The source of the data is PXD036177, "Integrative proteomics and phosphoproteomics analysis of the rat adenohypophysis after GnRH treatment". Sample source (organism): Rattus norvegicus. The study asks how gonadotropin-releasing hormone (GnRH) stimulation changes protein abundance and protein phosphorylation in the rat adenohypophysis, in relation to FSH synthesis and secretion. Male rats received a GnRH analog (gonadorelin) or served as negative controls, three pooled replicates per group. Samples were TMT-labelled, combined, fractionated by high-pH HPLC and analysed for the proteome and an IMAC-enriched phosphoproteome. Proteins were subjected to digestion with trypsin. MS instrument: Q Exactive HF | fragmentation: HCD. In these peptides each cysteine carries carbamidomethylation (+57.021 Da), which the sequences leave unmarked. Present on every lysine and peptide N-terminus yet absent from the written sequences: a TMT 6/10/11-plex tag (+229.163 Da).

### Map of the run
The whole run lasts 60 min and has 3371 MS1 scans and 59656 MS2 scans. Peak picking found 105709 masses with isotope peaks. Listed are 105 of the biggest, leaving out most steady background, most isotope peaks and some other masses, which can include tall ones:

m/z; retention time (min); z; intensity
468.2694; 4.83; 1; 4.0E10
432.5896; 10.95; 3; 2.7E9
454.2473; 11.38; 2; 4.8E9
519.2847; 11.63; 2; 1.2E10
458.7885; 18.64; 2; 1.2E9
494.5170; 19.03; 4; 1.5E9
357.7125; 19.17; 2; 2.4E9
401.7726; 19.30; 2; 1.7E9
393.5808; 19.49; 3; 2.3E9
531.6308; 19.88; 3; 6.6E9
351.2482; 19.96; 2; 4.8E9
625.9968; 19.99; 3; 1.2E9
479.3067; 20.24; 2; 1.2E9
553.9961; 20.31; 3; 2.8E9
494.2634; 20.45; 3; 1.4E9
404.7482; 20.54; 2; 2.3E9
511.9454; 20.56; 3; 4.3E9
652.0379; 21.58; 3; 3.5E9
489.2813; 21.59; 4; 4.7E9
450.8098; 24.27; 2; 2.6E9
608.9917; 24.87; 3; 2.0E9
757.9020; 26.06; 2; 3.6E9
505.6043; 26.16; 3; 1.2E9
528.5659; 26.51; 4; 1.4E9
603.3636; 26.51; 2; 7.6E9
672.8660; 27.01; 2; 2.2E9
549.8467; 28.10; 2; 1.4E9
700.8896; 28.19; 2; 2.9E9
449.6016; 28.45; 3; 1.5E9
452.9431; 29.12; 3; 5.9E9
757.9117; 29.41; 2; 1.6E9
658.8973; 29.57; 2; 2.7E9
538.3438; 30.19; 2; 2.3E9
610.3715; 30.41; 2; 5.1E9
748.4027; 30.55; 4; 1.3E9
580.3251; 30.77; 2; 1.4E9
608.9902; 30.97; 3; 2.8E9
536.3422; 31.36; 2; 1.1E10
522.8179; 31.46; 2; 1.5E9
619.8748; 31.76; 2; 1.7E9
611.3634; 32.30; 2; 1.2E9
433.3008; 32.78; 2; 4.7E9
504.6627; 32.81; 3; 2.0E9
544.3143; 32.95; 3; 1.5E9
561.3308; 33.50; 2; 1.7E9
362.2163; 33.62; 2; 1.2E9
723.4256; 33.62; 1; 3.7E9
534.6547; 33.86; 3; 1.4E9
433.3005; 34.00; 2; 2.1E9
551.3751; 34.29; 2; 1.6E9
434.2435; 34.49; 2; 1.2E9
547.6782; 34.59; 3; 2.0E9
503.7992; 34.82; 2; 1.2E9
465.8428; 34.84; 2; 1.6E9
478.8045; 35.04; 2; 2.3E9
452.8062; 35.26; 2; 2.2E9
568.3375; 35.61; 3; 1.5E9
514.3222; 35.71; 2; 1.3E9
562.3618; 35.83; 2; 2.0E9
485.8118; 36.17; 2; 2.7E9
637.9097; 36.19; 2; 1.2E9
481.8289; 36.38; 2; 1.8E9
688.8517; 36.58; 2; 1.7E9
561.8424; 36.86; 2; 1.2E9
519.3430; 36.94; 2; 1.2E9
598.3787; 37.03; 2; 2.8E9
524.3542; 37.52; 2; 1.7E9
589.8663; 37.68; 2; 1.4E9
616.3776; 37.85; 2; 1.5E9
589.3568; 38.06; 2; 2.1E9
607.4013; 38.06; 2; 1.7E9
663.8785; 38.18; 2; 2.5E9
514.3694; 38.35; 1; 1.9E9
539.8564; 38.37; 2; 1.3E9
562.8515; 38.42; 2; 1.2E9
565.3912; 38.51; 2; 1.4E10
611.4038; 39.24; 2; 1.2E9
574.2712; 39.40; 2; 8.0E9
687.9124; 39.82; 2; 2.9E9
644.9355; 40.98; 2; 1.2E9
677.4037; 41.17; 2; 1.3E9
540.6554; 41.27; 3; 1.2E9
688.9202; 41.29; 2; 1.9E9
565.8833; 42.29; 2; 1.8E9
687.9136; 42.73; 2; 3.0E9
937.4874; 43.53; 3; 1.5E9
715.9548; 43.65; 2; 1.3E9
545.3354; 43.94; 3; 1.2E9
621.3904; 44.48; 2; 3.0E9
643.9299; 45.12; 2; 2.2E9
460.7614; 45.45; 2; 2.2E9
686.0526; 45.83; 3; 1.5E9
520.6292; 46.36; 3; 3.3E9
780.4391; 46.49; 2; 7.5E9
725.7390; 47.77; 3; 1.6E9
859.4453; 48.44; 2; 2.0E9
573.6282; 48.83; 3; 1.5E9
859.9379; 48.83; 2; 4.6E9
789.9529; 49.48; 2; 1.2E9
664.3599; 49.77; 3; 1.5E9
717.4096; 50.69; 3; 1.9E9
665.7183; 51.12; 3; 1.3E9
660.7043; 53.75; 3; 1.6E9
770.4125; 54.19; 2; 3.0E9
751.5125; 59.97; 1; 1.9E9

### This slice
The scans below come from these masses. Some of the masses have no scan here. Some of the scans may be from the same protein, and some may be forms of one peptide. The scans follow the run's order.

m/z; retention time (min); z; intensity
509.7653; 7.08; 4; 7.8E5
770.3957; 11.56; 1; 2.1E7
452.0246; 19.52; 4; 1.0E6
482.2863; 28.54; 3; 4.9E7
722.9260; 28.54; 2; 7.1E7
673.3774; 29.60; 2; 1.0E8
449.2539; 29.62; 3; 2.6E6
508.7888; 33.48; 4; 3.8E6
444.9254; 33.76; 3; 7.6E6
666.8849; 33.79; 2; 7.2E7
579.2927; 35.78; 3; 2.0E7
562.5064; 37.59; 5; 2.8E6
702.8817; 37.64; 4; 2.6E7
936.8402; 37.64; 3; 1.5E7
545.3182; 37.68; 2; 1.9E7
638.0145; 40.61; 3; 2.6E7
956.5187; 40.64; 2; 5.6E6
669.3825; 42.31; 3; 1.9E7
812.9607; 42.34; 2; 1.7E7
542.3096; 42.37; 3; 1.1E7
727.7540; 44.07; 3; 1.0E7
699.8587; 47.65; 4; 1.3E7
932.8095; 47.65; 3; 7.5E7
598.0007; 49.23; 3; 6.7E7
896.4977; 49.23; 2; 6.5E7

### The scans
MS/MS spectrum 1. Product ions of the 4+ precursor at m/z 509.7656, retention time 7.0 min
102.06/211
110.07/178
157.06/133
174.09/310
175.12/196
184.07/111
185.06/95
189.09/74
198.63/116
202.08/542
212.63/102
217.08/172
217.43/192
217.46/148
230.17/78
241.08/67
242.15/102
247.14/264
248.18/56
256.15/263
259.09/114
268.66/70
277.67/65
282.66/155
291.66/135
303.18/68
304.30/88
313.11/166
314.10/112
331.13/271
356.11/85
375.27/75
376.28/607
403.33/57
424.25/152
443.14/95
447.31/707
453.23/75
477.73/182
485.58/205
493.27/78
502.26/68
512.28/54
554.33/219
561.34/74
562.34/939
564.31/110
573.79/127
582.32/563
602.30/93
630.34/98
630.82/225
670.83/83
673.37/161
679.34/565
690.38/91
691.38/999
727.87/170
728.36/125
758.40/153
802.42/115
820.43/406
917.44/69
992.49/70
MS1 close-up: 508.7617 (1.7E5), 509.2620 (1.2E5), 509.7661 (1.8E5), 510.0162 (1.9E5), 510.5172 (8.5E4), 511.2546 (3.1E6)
Fragment ions: 175.12 [y(1) +R], 303.18 [y(3) +GA], 630.34 [y(6) +QQA], 758.40 [y(7) +Q], 992.49 [y(9) +PH], 573.79 [y(11)++ +PG], 602.30 [y(12)++ +G], 630.82 [y(13)++ +G], 679.34 [y(14)++ +P], 453.23 [y(14)+++], 727.87 [y(15)++ +P], 485.58 [y(15)+++], 424.25 [b(2) +GH], 212.63 [b(2)++], 256.15 [b(3)++ +S], 582.32 [b(4) +A], 291.66 [b(4)++], 670.83 [y(14)-NH3++], 493.27 [b(3)-H2O], 247.14 [b(3)-H2O++], 564.31 [b(4)-H2O], 282.66 [b(4)-H2O++], 554.33 [a(4)], 110.07 [imm(H)], 230.17 [tag ion]
Peptide: GHSAPPGGPGPHQQQAGAR (99%)
Protein: Similar to RIKEN cDNA 2010107G23 (Predicted), isoform CRA_a (Fam241b, F7EPJ6)

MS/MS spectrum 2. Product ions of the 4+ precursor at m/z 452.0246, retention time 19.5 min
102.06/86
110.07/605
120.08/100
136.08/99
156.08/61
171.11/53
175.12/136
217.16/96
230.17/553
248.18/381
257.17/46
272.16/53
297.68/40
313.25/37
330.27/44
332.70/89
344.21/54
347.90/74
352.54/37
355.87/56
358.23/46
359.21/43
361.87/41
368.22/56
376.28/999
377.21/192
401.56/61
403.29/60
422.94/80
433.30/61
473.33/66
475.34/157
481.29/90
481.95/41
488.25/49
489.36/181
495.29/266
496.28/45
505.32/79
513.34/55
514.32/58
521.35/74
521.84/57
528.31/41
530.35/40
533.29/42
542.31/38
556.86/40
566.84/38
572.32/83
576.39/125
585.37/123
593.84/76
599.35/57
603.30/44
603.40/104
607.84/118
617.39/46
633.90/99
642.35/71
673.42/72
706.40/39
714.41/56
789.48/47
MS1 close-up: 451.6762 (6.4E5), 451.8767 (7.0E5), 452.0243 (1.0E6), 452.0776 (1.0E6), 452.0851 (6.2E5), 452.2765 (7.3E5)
Fragment ions: 376.28 [y(1) +K], 505.32 [y(2) +E], 673.42 [y(4) +PA], 344.21 [b(1) +N], 514.32 [b(3) +IG], 566.84 [b(7)++], 706.40 [b(10)-H2O++], 102.06 [imm(E)], 230.17 [tag ion]
Peptide: NIGSSSKPAEK (98%)
Protein: Calpastatin (Cast, P27321)

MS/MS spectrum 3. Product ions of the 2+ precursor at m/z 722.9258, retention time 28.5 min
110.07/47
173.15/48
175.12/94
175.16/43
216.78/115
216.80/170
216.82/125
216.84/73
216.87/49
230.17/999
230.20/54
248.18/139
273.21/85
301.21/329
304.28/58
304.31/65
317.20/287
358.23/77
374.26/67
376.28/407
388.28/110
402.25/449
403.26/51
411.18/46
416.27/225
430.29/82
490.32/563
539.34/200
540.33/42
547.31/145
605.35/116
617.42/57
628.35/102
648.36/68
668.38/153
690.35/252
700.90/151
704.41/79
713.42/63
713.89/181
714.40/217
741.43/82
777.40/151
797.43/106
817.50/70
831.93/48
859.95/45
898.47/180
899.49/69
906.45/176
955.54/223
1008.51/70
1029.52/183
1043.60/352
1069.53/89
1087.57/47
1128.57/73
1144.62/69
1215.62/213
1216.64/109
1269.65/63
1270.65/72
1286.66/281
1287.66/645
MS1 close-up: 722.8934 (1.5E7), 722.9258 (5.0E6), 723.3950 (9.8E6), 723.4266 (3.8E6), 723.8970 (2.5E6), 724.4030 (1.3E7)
Fragment ions: 376.28 [y(1) +K], 490.32 [y(2) +N], 605.35 [y(3) +D], 704.41 [y(4) +V], 817.50 [y(5) +I], 1043.60 [y(7) +PE], 301.21 [b(1) +A], 402.25 [b(2) +T], 628.35 [b(4) +PE], 741.43 [b(5) +I], 955.54 [b(7) +VD], 273.21 [a(1)], 374.26 [a(2)], 230.17 [tag ion]
Peptide: ATPEIVDNK (99%)
Protein: Filamin B (Flnb, A0A0G2JXT8)

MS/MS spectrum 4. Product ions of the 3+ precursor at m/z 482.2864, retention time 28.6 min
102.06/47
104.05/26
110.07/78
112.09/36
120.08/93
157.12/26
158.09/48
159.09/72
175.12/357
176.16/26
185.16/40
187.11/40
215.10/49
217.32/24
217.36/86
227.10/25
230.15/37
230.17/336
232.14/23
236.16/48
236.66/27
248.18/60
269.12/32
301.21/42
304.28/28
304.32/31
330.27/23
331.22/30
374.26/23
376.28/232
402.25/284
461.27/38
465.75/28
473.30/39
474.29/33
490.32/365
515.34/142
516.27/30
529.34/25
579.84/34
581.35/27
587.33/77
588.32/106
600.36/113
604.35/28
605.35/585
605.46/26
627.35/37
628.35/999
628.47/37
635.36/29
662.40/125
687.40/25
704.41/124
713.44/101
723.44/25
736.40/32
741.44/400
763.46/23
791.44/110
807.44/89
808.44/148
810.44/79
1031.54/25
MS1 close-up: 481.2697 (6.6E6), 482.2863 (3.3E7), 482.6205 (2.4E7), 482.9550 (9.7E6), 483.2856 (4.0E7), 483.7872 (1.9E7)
Same neutral mass as scan 3, in a different charge state and at about the same time. The peaks in common include that scan's b(1), b(2), b(4), b(5), y(1), y(2), y(3) and y(4).
Fragment ions: 376.28 [y(1) +K], 490.32 [y(2) +N], 605.35 [y(3) +D], 704.41 [y(4) +V], 301.21 [b(1) +A], 402.25 [b(2) +T], 628.35 [b(4) +PE], 741.44 [b(5) +I], 473.30 [y(2)-NH3], 587.33 [y(3)-H2O], 588.32 [y(3)-NH3], 687.40 [y(4)-NH3], 374.26 [a(2)], 600.36 [a(4)], 713.44 [a(5)], 187.11 [int(VD-CO)], 215.10 [int(VD)], 227.10 [int(PE)], 102.06 [imm(E)], 230.17 [tag ion]
Peptide: ATPEIVDNK (99%)
Protein: Filamin B (Flnb, A0A0G2JXT8)

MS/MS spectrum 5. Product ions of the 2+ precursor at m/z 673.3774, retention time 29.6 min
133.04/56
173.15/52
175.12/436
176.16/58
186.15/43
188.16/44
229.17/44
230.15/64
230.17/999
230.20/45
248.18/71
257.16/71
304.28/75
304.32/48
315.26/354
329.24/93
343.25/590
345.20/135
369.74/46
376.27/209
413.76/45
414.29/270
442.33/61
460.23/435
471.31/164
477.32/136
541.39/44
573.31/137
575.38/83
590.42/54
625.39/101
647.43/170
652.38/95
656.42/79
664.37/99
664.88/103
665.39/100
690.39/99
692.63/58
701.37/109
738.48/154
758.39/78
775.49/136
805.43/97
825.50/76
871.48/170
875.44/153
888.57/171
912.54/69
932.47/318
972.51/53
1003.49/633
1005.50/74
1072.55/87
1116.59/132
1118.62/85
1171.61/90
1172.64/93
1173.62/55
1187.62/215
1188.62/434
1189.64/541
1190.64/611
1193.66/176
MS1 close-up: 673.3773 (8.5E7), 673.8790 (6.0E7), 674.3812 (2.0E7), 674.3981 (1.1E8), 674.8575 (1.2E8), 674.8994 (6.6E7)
Fragment ions: 175.12 [y(1) +R], 875.44 [y(8)], 932.47 [y(9) +G], 1003.49 [y(10) +A], 343.25 [b(1) +I], 414.29 [b(2) +A], 471.31 [b(3) +G], 625.39 [b(5) +PG], 738.48 [b(6) +L], 825.50 [b(7) +S], 912.54 [b(8) +S], 1072.55 [b(9) +C], 257.16 [y(2)-NH3], 315.26 [a(1)], 664.37 [precursor-H2O++], 133.04 [imm(C(cam))], 230.17 [tag ion], 664.88 [precursor-H2O++ isotope]
Peptide: IAGPGLSSCVR (99%)
Protein: Filamin B (Flnb, A0A0G2JXT8)

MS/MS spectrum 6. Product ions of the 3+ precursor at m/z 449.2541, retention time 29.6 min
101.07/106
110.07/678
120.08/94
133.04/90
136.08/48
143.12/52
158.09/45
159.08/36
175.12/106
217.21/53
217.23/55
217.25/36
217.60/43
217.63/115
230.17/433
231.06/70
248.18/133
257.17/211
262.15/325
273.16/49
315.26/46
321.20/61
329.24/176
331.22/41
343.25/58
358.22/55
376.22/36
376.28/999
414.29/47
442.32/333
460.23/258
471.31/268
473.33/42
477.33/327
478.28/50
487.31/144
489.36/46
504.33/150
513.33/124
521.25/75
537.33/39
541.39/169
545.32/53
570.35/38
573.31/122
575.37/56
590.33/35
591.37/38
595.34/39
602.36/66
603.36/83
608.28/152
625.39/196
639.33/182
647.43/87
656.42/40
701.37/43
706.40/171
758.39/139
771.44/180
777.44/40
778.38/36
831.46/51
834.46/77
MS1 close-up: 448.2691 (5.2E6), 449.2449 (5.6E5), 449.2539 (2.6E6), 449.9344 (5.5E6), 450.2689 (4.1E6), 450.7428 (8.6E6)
The same neutral mass as scan 5, at another charge and at about the same time. Shared peaks include that scan's b(1), b(2), b(3), b(5) and y(1).
Fragment ions: 175.12 [y(1) +R], 521.25 [y(4) +SCV], 608.28 [y(5) +S], 778.38 [y(7) +GL], 343.25 [b(1) +I], 414.29 [b(2) +A], 471.31 [b(3) +G], 625.39 [b(5) +PG], 158.09 [y(1)-NH3], 315.26 [a(1)], 133.04 [imm(C(cam))], 230.17 [tag ion]
Peptide: IAGPGLSSCVR (90%)
Protein: Filamin B (Flnb, A0A0G2JXT8)

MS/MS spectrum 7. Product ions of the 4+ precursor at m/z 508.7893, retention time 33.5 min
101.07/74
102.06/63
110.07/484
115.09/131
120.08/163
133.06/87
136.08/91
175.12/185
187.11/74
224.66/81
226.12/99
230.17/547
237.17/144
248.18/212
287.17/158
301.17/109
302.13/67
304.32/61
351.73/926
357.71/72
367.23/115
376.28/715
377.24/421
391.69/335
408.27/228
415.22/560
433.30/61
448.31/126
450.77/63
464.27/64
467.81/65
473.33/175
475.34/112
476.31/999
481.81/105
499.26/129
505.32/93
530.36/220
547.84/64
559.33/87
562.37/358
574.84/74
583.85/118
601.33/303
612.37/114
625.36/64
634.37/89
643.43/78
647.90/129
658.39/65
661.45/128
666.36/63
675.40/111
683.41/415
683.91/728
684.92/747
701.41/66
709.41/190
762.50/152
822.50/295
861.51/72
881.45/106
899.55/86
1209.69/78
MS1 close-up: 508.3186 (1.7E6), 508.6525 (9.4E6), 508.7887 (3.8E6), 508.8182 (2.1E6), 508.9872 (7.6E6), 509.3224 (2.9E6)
Fragment ions: 376.28 [y(1) +K], 475.34 [y(2) +V], 562.37 [y(3) +S], 661.45 [y(4) +V], 762.50 [y(5) +T], 899.55 [y(6) +H], 666.36 [y(10)++], 377.24 [b(1) +F], 476.31 [b(2) +V], 701.41 [b(4) +PQ], 643.43 [y(4)-H2O], 683.41 [b(4)-H2O], 448.31 [a(2)], 101.07 [imm(Q)], 102.06 [imm(E)], 110.07 [imm(H)], 120.08 [imm(F)], 230.17 [tag ion]
Peptide: FVPQEM[Oxidation]GVHTVSVK (99%)
Protein: Filamin B (Flnb, A0A0G2JXT8)

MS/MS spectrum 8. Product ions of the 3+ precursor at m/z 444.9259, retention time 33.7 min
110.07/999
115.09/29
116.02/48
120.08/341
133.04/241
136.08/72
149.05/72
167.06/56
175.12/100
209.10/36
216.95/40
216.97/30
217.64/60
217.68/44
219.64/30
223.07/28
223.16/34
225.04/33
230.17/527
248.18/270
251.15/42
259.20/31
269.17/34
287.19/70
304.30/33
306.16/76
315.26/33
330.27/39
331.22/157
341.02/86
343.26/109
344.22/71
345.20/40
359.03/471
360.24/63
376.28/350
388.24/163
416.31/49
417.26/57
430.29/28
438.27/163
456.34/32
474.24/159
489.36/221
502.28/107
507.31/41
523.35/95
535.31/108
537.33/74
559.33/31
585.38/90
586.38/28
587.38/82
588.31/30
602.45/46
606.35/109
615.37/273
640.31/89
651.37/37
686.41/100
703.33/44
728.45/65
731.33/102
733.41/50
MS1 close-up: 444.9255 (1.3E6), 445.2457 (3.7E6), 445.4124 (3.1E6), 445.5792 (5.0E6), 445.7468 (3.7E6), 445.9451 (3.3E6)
Fragment ions: 376.28 [y(1) +K], 489.36 [y(2) +L], 602.45 [y(3) +L], 345.20 [b(1) +D], 474.24 [b(2) +E], 731.33 [b(4) +PC], 703.33 [a(4)], 133.04 [imm(C(cam))], 230.17 [tag ion]
Peptide: DEPCLLK (90%)
Protein: Filamin B (Flnb, A0A0G2JXT8)

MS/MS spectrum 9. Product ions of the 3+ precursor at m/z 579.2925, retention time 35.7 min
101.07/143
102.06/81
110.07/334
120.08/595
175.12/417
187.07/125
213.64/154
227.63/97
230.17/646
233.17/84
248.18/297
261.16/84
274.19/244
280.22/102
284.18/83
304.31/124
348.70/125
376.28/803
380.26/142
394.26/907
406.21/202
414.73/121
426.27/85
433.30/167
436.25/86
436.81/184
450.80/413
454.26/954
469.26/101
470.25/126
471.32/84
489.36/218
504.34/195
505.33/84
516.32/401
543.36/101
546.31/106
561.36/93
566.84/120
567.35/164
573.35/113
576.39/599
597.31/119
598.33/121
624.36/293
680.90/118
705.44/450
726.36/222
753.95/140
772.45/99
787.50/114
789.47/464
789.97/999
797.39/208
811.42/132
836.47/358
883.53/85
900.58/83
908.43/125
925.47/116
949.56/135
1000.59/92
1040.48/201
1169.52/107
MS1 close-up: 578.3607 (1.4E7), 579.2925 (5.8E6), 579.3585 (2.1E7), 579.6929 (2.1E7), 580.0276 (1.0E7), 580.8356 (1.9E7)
Fragment ions: 175.12 [y(1) +R], 469.26 [y(3) +FF], 597.31 [y(4) +Q], 726.36 [y(5) +E], 797.39 [y(6) +A], 1040.48 [y(8) +DQ], 1169.52 [y(9) +E], 454.26 [b(2) +SH], 227.63 [b(2)++], 567.35 [b(3) +I], 284.18 [b(3)++], 348.70 [b(4)++ +E], 811.42 [b(5) +D], 406.21 [b(5)++], 470.25 [b(6)++ +Q], 908.43 [y(7)-NH3], 436.25 [b(2)-H2O], 426.27 [a(2)], 101.07 [imm(Q)], 102.06 [imm(E)], 110.07 [imm(H)], 120.08 [imm(F)], 230.17 [tag ion]
Peptide: SHIEDQAEQFFR (99%)
Protein: GPI-anchor transamidase (Pigk, A6HWM4)

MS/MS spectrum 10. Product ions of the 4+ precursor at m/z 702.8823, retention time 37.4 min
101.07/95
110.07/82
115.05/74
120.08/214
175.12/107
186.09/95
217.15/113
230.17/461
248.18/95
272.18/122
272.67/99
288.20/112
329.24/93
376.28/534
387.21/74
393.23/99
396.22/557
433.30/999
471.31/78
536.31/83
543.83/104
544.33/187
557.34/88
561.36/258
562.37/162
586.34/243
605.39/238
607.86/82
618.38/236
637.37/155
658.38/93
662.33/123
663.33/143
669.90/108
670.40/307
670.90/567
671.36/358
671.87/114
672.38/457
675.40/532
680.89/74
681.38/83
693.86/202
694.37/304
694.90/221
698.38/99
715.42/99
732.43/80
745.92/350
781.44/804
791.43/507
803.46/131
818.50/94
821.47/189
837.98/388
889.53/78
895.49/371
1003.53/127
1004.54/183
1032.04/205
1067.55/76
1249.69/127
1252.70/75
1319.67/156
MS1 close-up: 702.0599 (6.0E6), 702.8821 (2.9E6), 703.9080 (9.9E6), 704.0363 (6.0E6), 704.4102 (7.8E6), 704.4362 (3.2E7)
Fragment ions: 376.28 [y(1) +K], 433.30 [y(2) +G], 217.15 [y(2)++], 561.36 [y(3) +Q], 618.38 [y(4) +G], 675.40 [y(5) +G], 803.46 [y(7) +GA], 329.24 [b(1) +V], 543.83 [b(6)++], 607.86 [b(7)++ +Q], 672.38 [b(8)++ +E], 745.92 [b(9)++ +F], 781.44 [b(10)++ +A], 837.98 [b(11)++ +I], 895.49 [b(12)++ +D], 1003.53 [b(14)++ +TN[Deamidated]], 1032.04 [b(15)++ +G], 1067.55 [b(16)++ +A], 544.33 [y(3)-NH3], 272.67 [y(3)-NH3++], 658.38 [y(5)-NH3], 698.38 [precursor-H2O++++], 115.05 [int(GG)], 186.09 [int(GQ)], 101.07 [imm(Q)], 120.08 [imm(F)], 230.17 [tag ion]
Peptide: VEVGKDQEFAIDTN[Deamidated]GAGGQGK (95%)
Protein: Filamin B (Flnb, A0A0G2JXT8)

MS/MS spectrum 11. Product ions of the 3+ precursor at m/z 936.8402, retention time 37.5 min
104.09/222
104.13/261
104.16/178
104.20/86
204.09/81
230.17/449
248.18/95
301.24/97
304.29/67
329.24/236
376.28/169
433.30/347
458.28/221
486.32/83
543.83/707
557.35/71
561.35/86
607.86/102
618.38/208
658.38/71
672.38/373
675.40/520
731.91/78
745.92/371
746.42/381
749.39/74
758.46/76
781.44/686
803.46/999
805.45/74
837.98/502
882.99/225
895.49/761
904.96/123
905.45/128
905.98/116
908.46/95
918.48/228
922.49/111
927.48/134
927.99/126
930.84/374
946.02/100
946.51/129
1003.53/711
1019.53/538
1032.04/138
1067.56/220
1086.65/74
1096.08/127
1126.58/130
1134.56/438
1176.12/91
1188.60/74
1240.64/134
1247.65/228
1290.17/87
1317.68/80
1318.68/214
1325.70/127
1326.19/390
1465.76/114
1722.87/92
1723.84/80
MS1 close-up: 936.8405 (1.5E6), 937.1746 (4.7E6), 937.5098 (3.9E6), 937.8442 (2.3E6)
The same neutral mass as scan 10, in a different charge state and at about the same time. The peaks in common include scan 10's b(15)++, b(16)++, y(1), y(2), y(3), y(4), y(5) and y(7).
Fragment ions: 376.28 [y(1) +K], 433.30 [y(2) +G], 561.35 [y(3) +Q], 618.38 [y(4) +G], 675.40 [y(5) +G], 803.46 [y(7) +GA], 918.48 [y(8) +N[Deamidated]], 1019.53 [y(9) +T], 1134.56 [y(10) +D], 1247.65 [y(11) +I], 1318.68 [y(12) +A], 1465.76 [y(13) +F], 1126.58 [y(18)++], 1176.12 [y(19)++ +V], 1240.64 [y(20)++ +E], 329.24 [b(1) +V], 458.28 [b(2) +E], 557.35 [b(3) +V], 486.32 [b(5)++ +GK], 1086.65 [b(6) +D], 543.83 [b(6)++], 607.86 [b(7)++ +Q], 672.38 [b(8)++ +E], 745.92 [b(9)++ +F], 781.44 [b(10)++ +A], 837.98 [b(11)++ +I], 895.49 [b(12)++ +D], 946.02 [b(13)++ +T], 1003.53 [b(14)++ +N[Deamidated]], 1032.04 [b(15)++ +G], 1067.56 [b(16)++ +A], 1096.08 [b(17)++ +G], 1188.60 [b(19)++ +GQ], 301.24 [a(1)], 930.84 [precursor-H2O+++], 230.17 [tag ion], 746.42 [b(9)++ isotope], 946.51 [b(13)++ isotope]
Peptide: VEVGKDQEFAIDTN[Deamidated]GAGGQGK (99%)
Protein: Filamin B (Flnb, A0A0G2JXT8)

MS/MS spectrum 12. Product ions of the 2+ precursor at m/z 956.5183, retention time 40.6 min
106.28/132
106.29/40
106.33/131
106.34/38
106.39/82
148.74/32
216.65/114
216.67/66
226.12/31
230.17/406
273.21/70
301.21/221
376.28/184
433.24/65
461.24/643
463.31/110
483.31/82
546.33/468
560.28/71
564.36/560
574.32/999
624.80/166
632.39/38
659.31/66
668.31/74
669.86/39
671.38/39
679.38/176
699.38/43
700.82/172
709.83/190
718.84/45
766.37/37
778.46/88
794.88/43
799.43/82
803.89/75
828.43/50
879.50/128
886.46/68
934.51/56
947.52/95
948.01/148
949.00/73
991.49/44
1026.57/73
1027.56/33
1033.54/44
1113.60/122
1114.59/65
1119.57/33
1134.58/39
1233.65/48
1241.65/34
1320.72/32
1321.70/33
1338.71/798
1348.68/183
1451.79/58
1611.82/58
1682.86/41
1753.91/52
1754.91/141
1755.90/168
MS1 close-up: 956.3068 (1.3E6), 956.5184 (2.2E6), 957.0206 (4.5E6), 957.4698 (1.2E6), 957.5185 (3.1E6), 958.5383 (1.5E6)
Fragment ions: 376.28 [y(1) +K], 463.31 [y(2) +S], 564.36 [y(3) +T], 679.38 [y(4) +D], 778.46 [y(5) +V], 879.50 [y(6) +T], 1026.57 [y(7) +F], 1113.60 [y(8) +S], 1241.65 [y(9) +Q], 1338.71 [y(10) +P], 669.86 [y(10)++], 1451.79 [y(11) +I], 1611.82 [y(12) +C], 301.21 [b(1) +A], 461.24 [b(2) +C], 574.32 [b(3) +I], 671.38 [b(4) +P], 799.43 [b(5) +Q], 886.46 [b(6) +S], 1033.54 [b(7) +F], 1134.58 [b(8) +T], 1233.65 [b(9) +V], 1348.68 [b(10) +D], 1320.72 [y(10)-H2O], 1321.70 [y(10)-NH3], 273.21 [a(1)], 433.24 [a(2)], 546.33 [a(3)], 947.52 [precursor-H2O++], 948.01 [precursor-NH3++], 226.12 [int(PQ)], 230.17 [tag ion]
Peptide: ACIPQSFTVDTSK (99%)
Protein: Filamin B (Flnb, A0A0G2JXT8)

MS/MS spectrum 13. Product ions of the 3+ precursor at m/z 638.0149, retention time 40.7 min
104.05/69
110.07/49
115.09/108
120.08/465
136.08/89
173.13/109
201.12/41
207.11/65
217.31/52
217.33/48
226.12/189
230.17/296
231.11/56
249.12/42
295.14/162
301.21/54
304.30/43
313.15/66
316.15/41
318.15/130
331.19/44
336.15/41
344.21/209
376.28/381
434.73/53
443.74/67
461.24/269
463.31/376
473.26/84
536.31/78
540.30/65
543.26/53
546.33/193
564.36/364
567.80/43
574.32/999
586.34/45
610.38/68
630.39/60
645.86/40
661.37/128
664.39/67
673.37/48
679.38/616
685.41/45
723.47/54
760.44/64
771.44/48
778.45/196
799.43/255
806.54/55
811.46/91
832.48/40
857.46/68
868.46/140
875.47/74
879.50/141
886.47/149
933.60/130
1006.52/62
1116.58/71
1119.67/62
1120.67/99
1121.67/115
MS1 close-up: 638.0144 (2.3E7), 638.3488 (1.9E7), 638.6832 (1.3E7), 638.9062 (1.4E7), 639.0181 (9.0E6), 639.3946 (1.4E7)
Same neutral mass as scan 12, in a different charge state and at about the same time. Recurring here: that scan's b(5), b(6), y(1), y(2), y(3), y(4), y(5) and y(6).
Fragment ions: 376.28 [y(1) +K], 463.31 [y(2) +S], 564.36 [y(3) +T], 679.38 [y(4) +D], 778.45 [y(5) +V], 879.50 [y(6) +T], 301.21 [b(1) +A], 461.24 [b(2) +C], 574.32 [b(3) +I], 799.43 [b(5) +PQ], 886.47 [b(6) +S], 661.37 [y(4)-H2O], 331.19 [y(4)-H2O++], 760.44 [y(5)-H2O], 868.46 [b(6)-H2O], 1116.58 [b(8)-H2O], 546.33 [a(3)], 771.44 [a(5)], 173.13 [int(TV-CO)], 201.12 [int(TV)], 226.12 [int(PQ)], 231.11 [int(FT-H2O)], 249.12 [int(FT)], 295.14 [int(PQS-H2O)], 313.15 [int(PQS)], 316.15 [int(TVD)], 318.15 [int(SFT-H2O)], 336.15 [int(SFT)], 120.08 [imm(F)], 230.17 [tag ion]
Peptide: ACIPQSFTVDTSK (99%)
Protein: Filamin B (Flnb, A0A0G2JXT8)

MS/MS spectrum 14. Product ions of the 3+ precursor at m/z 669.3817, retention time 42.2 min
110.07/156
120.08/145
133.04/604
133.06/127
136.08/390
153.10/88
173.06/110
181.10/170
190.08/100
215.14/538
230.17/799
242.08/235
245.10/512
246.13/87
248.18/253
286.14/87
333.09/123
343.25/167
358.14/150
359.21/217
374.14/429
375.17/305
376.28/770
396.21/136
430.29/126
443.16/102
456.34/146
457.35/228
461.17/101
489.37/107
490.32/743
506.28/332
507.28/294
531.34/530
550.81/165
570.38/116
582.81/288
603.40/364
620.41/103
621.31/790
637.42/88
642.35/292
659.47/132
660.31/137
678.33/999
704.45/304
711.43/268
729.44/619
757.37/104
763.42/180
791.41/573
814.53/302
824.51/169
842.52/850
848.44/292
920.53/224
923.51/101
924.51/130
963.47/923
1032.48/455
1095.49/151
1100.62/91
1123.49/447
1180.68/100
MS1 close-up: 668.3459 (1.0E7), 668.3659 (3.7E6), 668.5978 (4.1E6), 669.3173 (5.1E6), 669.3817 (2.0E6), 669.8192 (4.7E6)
Fragment ions: 376.28 [y(1) +K], 490.32 [y(2) +N], 603.40 [y(3) +L], 704.45 [y(4) +T], 920.53 [y(6) +ES], 582.81 [y(8)++ +PM[Oxidation]], 430.29 [b(2) +SL], 531.34 [b(3) +T], 729.44 [b(5) +PT], 842.52 [b(6) +L], 1100.62 [y(8)-CH4SO], 550.81 [y(8)-CH4SO++], 711.43 [b(5)-H2O], 824.51 [b(6)-H2O], 814.53 [a(6)], 374.14 [int(PM[Oxidation]E)], 461.17 [int(PM[Oxidation]ES)], 230.17 [tag ion]
Peptide: SLTPTLPM[Oxidation]ESTLNK (99%)
Protein: Calpastatin (Cast, P27321)

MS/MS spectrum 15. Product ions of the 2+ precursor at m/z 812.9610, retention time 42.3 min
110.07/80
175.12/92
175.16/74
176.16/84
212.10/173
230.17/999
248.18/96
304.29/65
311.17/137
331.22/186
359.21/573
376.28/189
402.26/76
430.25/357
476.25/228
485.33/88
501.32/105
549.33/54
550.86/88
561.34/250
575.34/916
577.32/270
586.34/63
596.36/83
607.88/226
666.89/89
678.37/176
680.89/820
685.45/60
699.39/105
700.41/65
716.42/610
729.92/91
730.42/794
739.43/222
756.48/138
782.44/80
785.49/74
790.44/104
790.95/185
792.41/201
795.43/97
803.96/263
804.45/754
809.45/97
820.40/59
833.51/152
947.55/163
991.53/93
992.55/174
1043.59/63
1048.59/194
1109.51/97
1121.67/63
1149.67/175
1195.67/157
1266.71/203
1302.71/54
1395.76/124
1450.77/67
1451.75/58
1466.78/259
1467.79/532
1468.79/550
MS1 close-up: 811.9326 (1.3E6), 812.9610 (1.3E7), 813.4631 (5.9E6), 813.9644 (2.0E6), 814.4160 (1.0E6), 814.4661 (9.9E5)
Fragment ions: 476.25 [y(4)], 833.51 [y(5) +K], 947.55 [y(6) +N], 1048.59 [y(7) +T], 1195.67 [y(8) +F], 1266.71 [y(9) +A], 359.21 [b(1) +E], 430.25 [b(2) +A], 577.32 [b(3) +F], 678.37 [b(4) +T], 792.41 [b(5) +N], 1149.67 [b(6) +K], 575.34 [b(6)++], 680.89 [b(8)++ +PN], 730.42 [b(9)++ +V], 331.22 [a(1)], 402.26 [a(2)], 549.33 [a(3)], 1121.67 [a(6)], 803.96 [precursor-H2O++], 804.45 [precursor-NH3++], 212.10 [int(PN)], 311.17 [int(PNV)], 230.17 [tag ion]
Peptide: EAFTNKPNVF (99%)
Protein: Filamin B (Flnb, A0A0G2JXT8)

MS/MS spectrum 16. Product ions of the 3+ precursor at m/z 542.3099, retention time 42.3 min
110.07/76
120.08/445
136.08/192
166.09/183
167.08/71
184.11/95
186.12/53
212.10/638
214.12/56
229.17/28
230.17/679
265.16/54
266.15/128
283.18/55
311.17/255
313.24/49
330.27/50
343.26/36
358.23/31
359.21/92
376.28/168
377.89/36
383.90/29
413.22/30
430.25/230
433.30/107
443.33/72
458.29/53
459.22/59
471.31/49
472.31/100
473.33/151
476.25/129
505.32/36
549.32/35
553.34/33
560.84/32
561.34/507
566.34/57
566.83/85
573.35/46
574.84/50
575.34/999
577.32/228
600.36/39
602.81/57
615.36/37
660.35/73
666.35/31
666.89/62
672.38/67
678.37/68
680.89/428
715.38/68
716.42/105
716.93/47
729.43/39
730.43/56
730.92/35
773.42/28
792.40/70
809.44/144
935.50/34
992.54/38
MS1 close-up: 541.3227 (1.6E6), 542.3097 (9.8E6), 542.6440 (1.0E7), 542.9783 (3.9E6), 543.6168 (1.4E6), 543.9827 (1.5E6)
The same neutral mass as scan 15, at another charge and at about the same time. Recurring here: that scan's b(2), b(3), b(4), b(5), b(6)++, b(8)++, b(9)++ and y(4).
Fragment ions: 166.09 [y(1) +F], 265.16 [y(2) +V], 476.25 [y(4) +PN], 359.21 [b(1) +E], 430.25 [b(2) +A], 577.32 [b(3) +F], 678.37 [b(4) +T], 792.40 [b(5) +N], 575.34 [b(6)++ +K], 680.89 [b(8)++ +PN], 730.43 [b(9)++ +V], 459.22 [y(4)-NH3], 660.35 [b(4)-H2O], 566.34 [b(6)-H2O++], 566.83 [b(6)-NH3++], 672.38 [b(8)-NH3++], 549.32 [a(3)], 184.11 [int(PN-CO)], 186.12 [int(NV-CO)], 212.10 [int(PN)], 214.12 [int(NV)], 311.17 [int(PNV)], 573.35 [int(TNK)], 120.08 [imm(F)], 230.17 [tag ion]
Peptide: EAFTNKPNVF (99%)
Protein: Filamin B (Flnb, A0A0G2JXT8)

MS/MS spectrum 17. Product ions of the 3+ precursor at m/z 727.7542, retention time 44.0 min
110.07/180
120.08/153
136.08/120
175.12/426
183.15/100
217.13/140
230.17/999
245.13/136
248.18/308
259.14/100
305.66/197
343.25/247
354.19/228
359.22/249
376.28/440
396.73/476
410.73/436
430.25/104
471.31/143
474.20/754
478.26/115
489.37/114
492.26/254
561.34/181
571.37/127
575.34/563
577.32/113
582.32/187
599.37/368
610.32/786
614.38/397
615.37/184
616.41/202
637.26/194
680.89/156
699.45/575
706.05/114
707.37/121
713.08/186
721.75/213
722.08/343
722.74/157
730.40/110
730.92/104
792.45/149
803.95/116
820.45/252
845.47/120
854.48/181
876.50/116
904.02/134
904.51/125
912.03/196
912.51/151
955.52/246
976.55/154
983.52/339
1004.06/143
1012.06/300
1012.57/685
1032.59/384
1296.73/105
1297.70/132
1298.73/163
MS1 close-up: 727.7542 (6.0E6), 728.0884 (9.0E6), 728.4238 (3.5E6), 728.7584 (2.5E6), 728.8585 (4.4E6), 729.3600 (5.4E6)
Compared with scan 16, this peptide measures about 556.33 Da heavier. Recurring here: scan 16's b(1), b(2), b(3), b(6)++ and b(8)++. Shifted by that mass: that scan's y(4) to 1032.59 (y(9) here).
Fragment ions: 175.12 [y(1) +R], 1032.59 [y(9)], 876.50 [y(13)++], 912.03 [y(14)++ +A], 359.22 [b(1) +E], 430.25 [b(2) +A], 577.32 [b(3) +F], 575.34 [b(6)++ +TNK], 680.89 [b(8)++ +PN], 803.95 [b(10)++ +VF], 854.48 [b(11)++ +T], 904.02 [b(12)++ +V], 1004.06 [b(14)++ +VT], 259.14 [y(2)-NH3], 845.47 [b(11)-H2O++], 721.75 [precursor-H2O+++], 722.08 [precursor-NH3+++], 120.08 [imm(F)], 230.17 [tag ion]
Peptide: EAFTNKPNVFTVVTR (99%)
Protein: Filamin B (Flnb, A0A0G2JXT8)

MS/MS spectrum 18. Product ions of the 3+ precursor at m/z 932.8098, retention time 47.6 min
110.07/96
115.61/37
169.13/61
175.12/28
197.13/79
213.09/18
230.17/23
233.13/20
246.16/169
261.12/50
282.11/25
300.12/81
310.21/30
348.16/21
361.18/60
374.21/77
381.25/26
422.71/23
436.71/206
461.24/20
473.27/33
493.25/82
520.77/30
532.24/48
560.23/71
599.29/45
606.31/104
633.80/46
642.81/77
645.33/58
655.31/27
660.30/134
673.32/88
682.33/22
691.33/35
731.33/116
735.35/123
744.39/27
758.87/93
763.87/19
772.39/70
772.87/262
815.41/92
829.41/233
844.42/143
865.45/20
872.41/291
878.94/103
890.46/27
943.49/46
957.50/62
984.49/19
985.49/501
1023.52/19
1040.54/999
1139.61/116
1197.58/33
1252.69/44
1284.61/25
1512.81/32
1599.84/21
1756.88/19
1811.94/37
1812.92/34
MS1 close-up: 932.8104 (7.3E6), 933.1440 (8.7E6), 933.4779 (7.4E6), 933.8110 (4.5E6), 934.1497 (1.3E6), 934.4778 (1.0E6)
Fragment ions: 175.12 [y(1) +R], 246.16 [y(2) +A], 361.18 [y(3) +D], 660.30 [y(6) +PSD], 731.33 [y(7) +A], 844.42 [y(8) +I], 422.71 [y(8)++], 943.49 [y(9) +V], 1040.54 [y(10) +P], 520.77 [y(10)++], 1139.61 [y(11) +V], 1252.69 [y(12) +L], 1512.81 [y(14) +PY], 1599.84 [y(15) +S], 606.31 [b(3) +FND], 735.35 [b(4) +E], 872.41 [b(5) +H], 436.71 [b(5)++], 985.49 [b(6) +I], 493.25 [b(6)++], 1197.58 [b(8) +PD], 599.29 [b(8)++], 1284.61 [b(9) +S], 642.81 [b(9)++], 691.33 [b(10)++ +P], 772.87 [b(11)++ +Y], 829.41 [b(12)++ +L], 1756.88 [b(13) +V], 878.94 [b(13)++], 1023.52 [y(10)-NH3], 473.27 [b(2)-H2O], 633.80 [b(9)-H2O++], 682.33 [b(10)-H2O++], 763.87 [b(11)-H2O++], 957.50 [a(6)], 169.13 [int(VP-CO)], 197.13 [int(VP)], 213.09 [int(PD)], 233.13 [int(PY-CO)], 261.12 [int(PY)], 282.11 [int(PDS-H2O)], 300.12 [int(PDS)], 310.21 [int(LVP)], 348.16 [int(SPY)], 374.21 [int(PYL)], 381.25 [int(PVIA)], 461.24 [int(SPYL)], 560.23 [int(PDSPY)], 673.32 [int(PDSPYL)], 110.07 [imm(H)], 230.17 [tag ion]
Peptide: FNDEHIPDSPYLVPVIAPSDDAR (99%)
Protein: Filamin B (Flnb, A0A0G2JXT8)

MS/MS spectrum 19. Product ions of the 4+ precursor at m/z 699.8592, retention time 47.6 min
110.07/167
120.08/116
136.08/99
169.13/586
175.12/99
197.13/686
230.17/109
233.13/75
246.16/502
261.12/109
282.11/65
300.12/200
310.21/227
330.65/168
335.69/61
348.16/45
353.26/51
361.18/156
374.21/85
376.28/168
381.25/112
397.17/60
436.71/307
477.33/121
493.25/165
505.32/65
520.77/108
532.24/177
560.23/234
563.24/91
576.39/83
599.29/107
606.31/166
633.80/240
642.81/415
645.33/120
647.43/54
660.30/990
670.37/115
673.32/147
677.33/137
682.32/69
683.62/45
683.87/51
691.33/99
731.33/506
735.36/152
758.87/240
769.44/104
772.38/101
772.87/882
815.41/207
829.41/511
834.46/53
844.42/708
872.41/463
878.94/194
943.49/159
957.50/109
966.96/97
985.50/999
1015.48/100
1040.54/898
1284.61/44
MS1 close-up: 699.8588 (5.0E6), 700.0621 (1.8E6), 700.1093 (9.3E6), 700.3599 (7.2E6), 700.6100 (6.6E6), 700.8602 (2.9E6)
The same neutral mass as scan 18, at another charge and at about the same time. Shared peaks include scan 18's y(2), y(3), y(6), y(7), y(8), y(9), y(10) and y(10)++.
Fragment ions: 175.12 [y(1) +R], 246.16 [y(2) +A], 361.18 [y(3) +D], 563.24 [y(5) +SD], 660.30 [y(6) +P], 330.65 [y(6)++], 731.33 [y(7) +A], 844.42 [y(8) +I], 943.49 [y(9) +V], 1040.54 [y(10) +P], 520.77 [y(10)++], 606.31 [b(3) +FND], 872.41 [b(5) +EH], 436.71 [b(5)++], 985.50 [b(6) +I], 493.25 [b(6)++], 599.29 [b(8)++ +PD], 1284.61 [b(9) +S], 642.81 [b(9)++], 691.33 [b(10)++ +P], 772.87 [b(11)++ +Y], 829.41 [b(12)++ +L], 878.94 [b(13)++ +V], 633.80 [b(9)-H2O++], 682.32 [b(10)-H2O++], 957.50 [a(6)], 169.13 [int(VP-CO)], 197.13 [int(VP)], 233.13 [int(PY-CO)], 261.12 [int(PY)], 282.11 [int(PDS-H2O)], 300.12 [int(PDS)], 310.21 [int(LVP)], 348.16 [int(SPY)], 374.21 [int(PYL)], 381.25 [int(PVIA)], 397.17 [int(PDSP)], 560.23 [int(PDSPY)], 673.32 [int(PDSPYL)], 110.07 [imm(H)], 120.08 [imm(F)], 136.08 [imm(Y)], 230.17 [tag ion]
Peptide: FNDEHIPDSPYLVPVIAPSDDAR (99%)
Protein: Filamin B (Flnb, A0A0G2JXT8)

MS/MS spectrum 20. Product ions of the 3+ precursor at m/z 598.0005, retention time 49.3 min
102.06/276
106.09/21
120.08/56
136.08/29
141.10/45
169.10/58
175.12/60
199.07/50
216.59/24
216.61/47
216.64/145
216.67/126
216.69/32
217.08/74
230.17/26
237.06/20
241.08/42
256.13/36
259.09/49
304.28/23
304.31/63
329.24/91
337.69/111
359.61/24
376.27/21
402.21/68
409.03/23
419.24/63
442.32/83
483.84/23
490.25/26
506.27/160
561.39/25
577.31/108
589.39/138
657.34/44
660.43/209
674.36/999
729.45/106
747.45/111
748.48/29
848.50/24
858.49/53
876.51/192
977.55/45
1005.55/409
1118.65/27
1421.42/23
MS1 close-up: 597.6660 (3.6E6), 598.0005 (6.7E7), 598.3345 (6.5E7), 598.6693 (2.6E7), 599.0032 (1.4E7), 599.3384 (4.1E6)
Fragment ions: 175.12 [y(1) +R], 419.24 [y(3) +PF], 506.27 [y(4) +S], 577.31 [y(5) +A], 674.36 [y(6) +P], 337.69 [y(6)++], 329.24 [b(1) +V], 442.32 [b(2) +L], 589.39 [b(3) +F], 660.43 [b(4) +A], 876.51 [b(6) +SE], 1005.55 [b(7) +E], 402.21 [y(3)-NH3], 657.34 [y(6)-NH3], 729.45 [b(5)-H2O], 858.49 [b(6)-H2O], 848.50 [a(6)], 141.10 [int(PA-CO)], 169.10 [int(PA)], 199.07 [int(SE-H2O)], 217.08 [int(SE)], 241.08 [int(EE-H2O)], 256.13 [int(PAS)], 259.09 [int(EE)], 102.06 [imm(E)], 120.08 [imm(F)], 230.17 [tag ion]
Peptide: VLFASEEIPASPFR (99%)
Protein: Filamin B (Flnb, A0A0G2JXT8)

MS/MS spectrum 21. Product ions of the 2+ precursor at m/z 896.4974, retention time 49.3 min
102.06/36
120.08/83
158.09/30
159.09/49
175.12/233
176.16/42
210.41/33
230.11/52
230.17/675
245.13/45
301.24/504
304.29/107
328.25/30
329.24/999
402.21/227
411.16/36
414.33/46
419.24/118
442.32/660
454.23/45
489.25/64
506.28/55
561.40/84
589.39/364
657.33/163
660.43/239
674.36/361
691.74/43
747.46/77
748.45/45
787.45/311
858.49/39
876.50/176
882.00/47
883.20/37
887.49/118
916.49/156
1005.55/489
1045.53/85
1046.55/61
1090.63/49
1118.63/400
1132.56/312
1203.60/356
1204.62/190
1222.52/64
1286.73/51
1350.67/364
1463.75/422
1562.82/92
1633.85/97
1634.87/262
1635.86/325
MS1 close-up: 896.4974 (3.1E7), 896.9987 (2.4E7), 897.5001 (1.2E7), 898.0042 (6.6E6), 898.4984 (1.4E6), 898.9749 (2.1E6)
Same neutral mass as scan 20, at another charge and at about the same time. The peaks in common include scan 20's b(3), b(4), b(6), b(7), y(1), y(3), y(4) and y(6).
Fragment ions: 175.12 [y(1) +R], 419.24 [y(3) +PF], 506.28 [y(4) +S], 674.36 [y(6) +PA], 787.45 [y(7) +I], 916.49 [y(8) +E], 1045.53 [y(9) +E], 1132.56 [y(10) +S], 1203.60 [y(11) +A], 1350.67 [y(12) +F], 1463.75 [y(13) +L], 329.24 [b(1) +V], 442.32 [b(2) +L], 589.39 [b(3) +F], 660.43 [b(4) +A], 747.46 [b(5) +S], 876.50 [b(6) +E], 1005.55 [b(7) +E], 1118.63 [b(8) +I], 1286.73 [b(10) +PA], 158.09 [y(1)-NH3], 402.21 [y(3)-NH3], 489.25 [y(4)-NH3], 657.33 [y(6)-NH3], 858.49 [b(6)-H2O], 301.24 [a(1)], 414.33 [a(2)], 561.40 [a(3)], 1090.63 [a(8)], 887.49 [precursor-H2O++], 245.13 [int(PF)], 102.06 [imm(E)], 120.08 [imm(F)], 230.17 [tag ion]
Peptide: VLFASEEIPASPFR (99%)
Protein: Filamin B (Flnb, A0A0G2JXT8)

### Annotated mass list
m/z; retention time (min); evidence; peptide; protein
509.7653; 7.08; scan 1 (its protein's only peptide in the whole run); GHSAPPGGPGPHQQQAGAR; Fam241b (rests on one peptide)
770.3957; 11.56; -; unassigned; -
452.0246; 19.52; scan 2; NIGSSSKPAEK; Cast
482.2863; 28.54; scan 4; ATPEIVDNK; Flnb
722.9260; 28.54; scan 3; ATPEIVDNK; Flnb
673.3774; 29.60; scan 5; IAGPGLSSCVR; Flnb
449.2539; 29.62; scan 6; IAGPGLSSCVR; Flnb
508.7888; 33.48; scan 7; FVPQEM[Oxidation]GVHTVSVK; Flnb
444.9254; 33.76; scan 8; DEPCLLK; Flnb
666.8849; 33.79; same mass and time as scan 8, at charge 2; DEPCLLK; Flnb
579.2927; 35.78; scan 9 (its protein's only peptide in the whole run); SHIEDQAEQFFR; Pigk (rests on one peptide)
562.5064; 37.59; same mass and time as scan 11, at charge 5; VEVGKDQEFAIDTN[Deamidated]GAGGQGK; Flnb
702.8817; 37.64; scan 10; VEVGKDQEFAIDTN[Deamidated]GAGGQGK; Flnb
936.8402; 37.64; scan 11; VEVGKDQEFAIDTN[Deamidated]GAGGQGK; Flnb
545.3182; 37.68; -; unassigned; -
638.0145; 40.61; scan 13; ACIPQSFTVDTSK; Flnb
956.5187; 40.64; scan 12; ACIPQSFTVDTSK; Flnb
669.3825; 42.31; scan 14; SLTPTLPM[Oxidation]ESTLNK; Cast
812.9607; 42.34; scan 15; EAFTNKPNVF; Flnb
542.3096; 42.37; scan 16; EAFTNKPNVF; Flnb
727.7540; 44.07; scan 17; EAFTNKPNVFTVVTR; Flnb
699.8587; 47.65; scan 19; FNDEHIPDSPYLVPVIAPSDDAR; Flnb
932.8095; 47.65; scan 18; FNDEHIPDSPYLVPVIAPSDDAR; Flnb
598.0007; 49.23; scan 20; VLFASEEIPASPFR; Flnb
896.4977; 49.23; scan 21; VLFASEEIPASPFR; Flnb

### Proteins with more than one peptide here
- Scans 2 and 14: 2 peptides of Calpastatin (Cast, P27321). These scans cover residues 31-41 and 171-184 of its 713 residues.
- Scans 3, 4, 5, 6, 7, 8, 10, 11, 12, 13, 15, 16, 17, 18, 19, 20 and 21: 10 peptides of Filamin B (Flnb, A0A0G2JXT8). These scans cover residues 823-836, 956-976, 1340-1354, 1426-1449, 1772-1780, 1949-1955, 2157-2170 and 2266-2288 of its 2602 residues.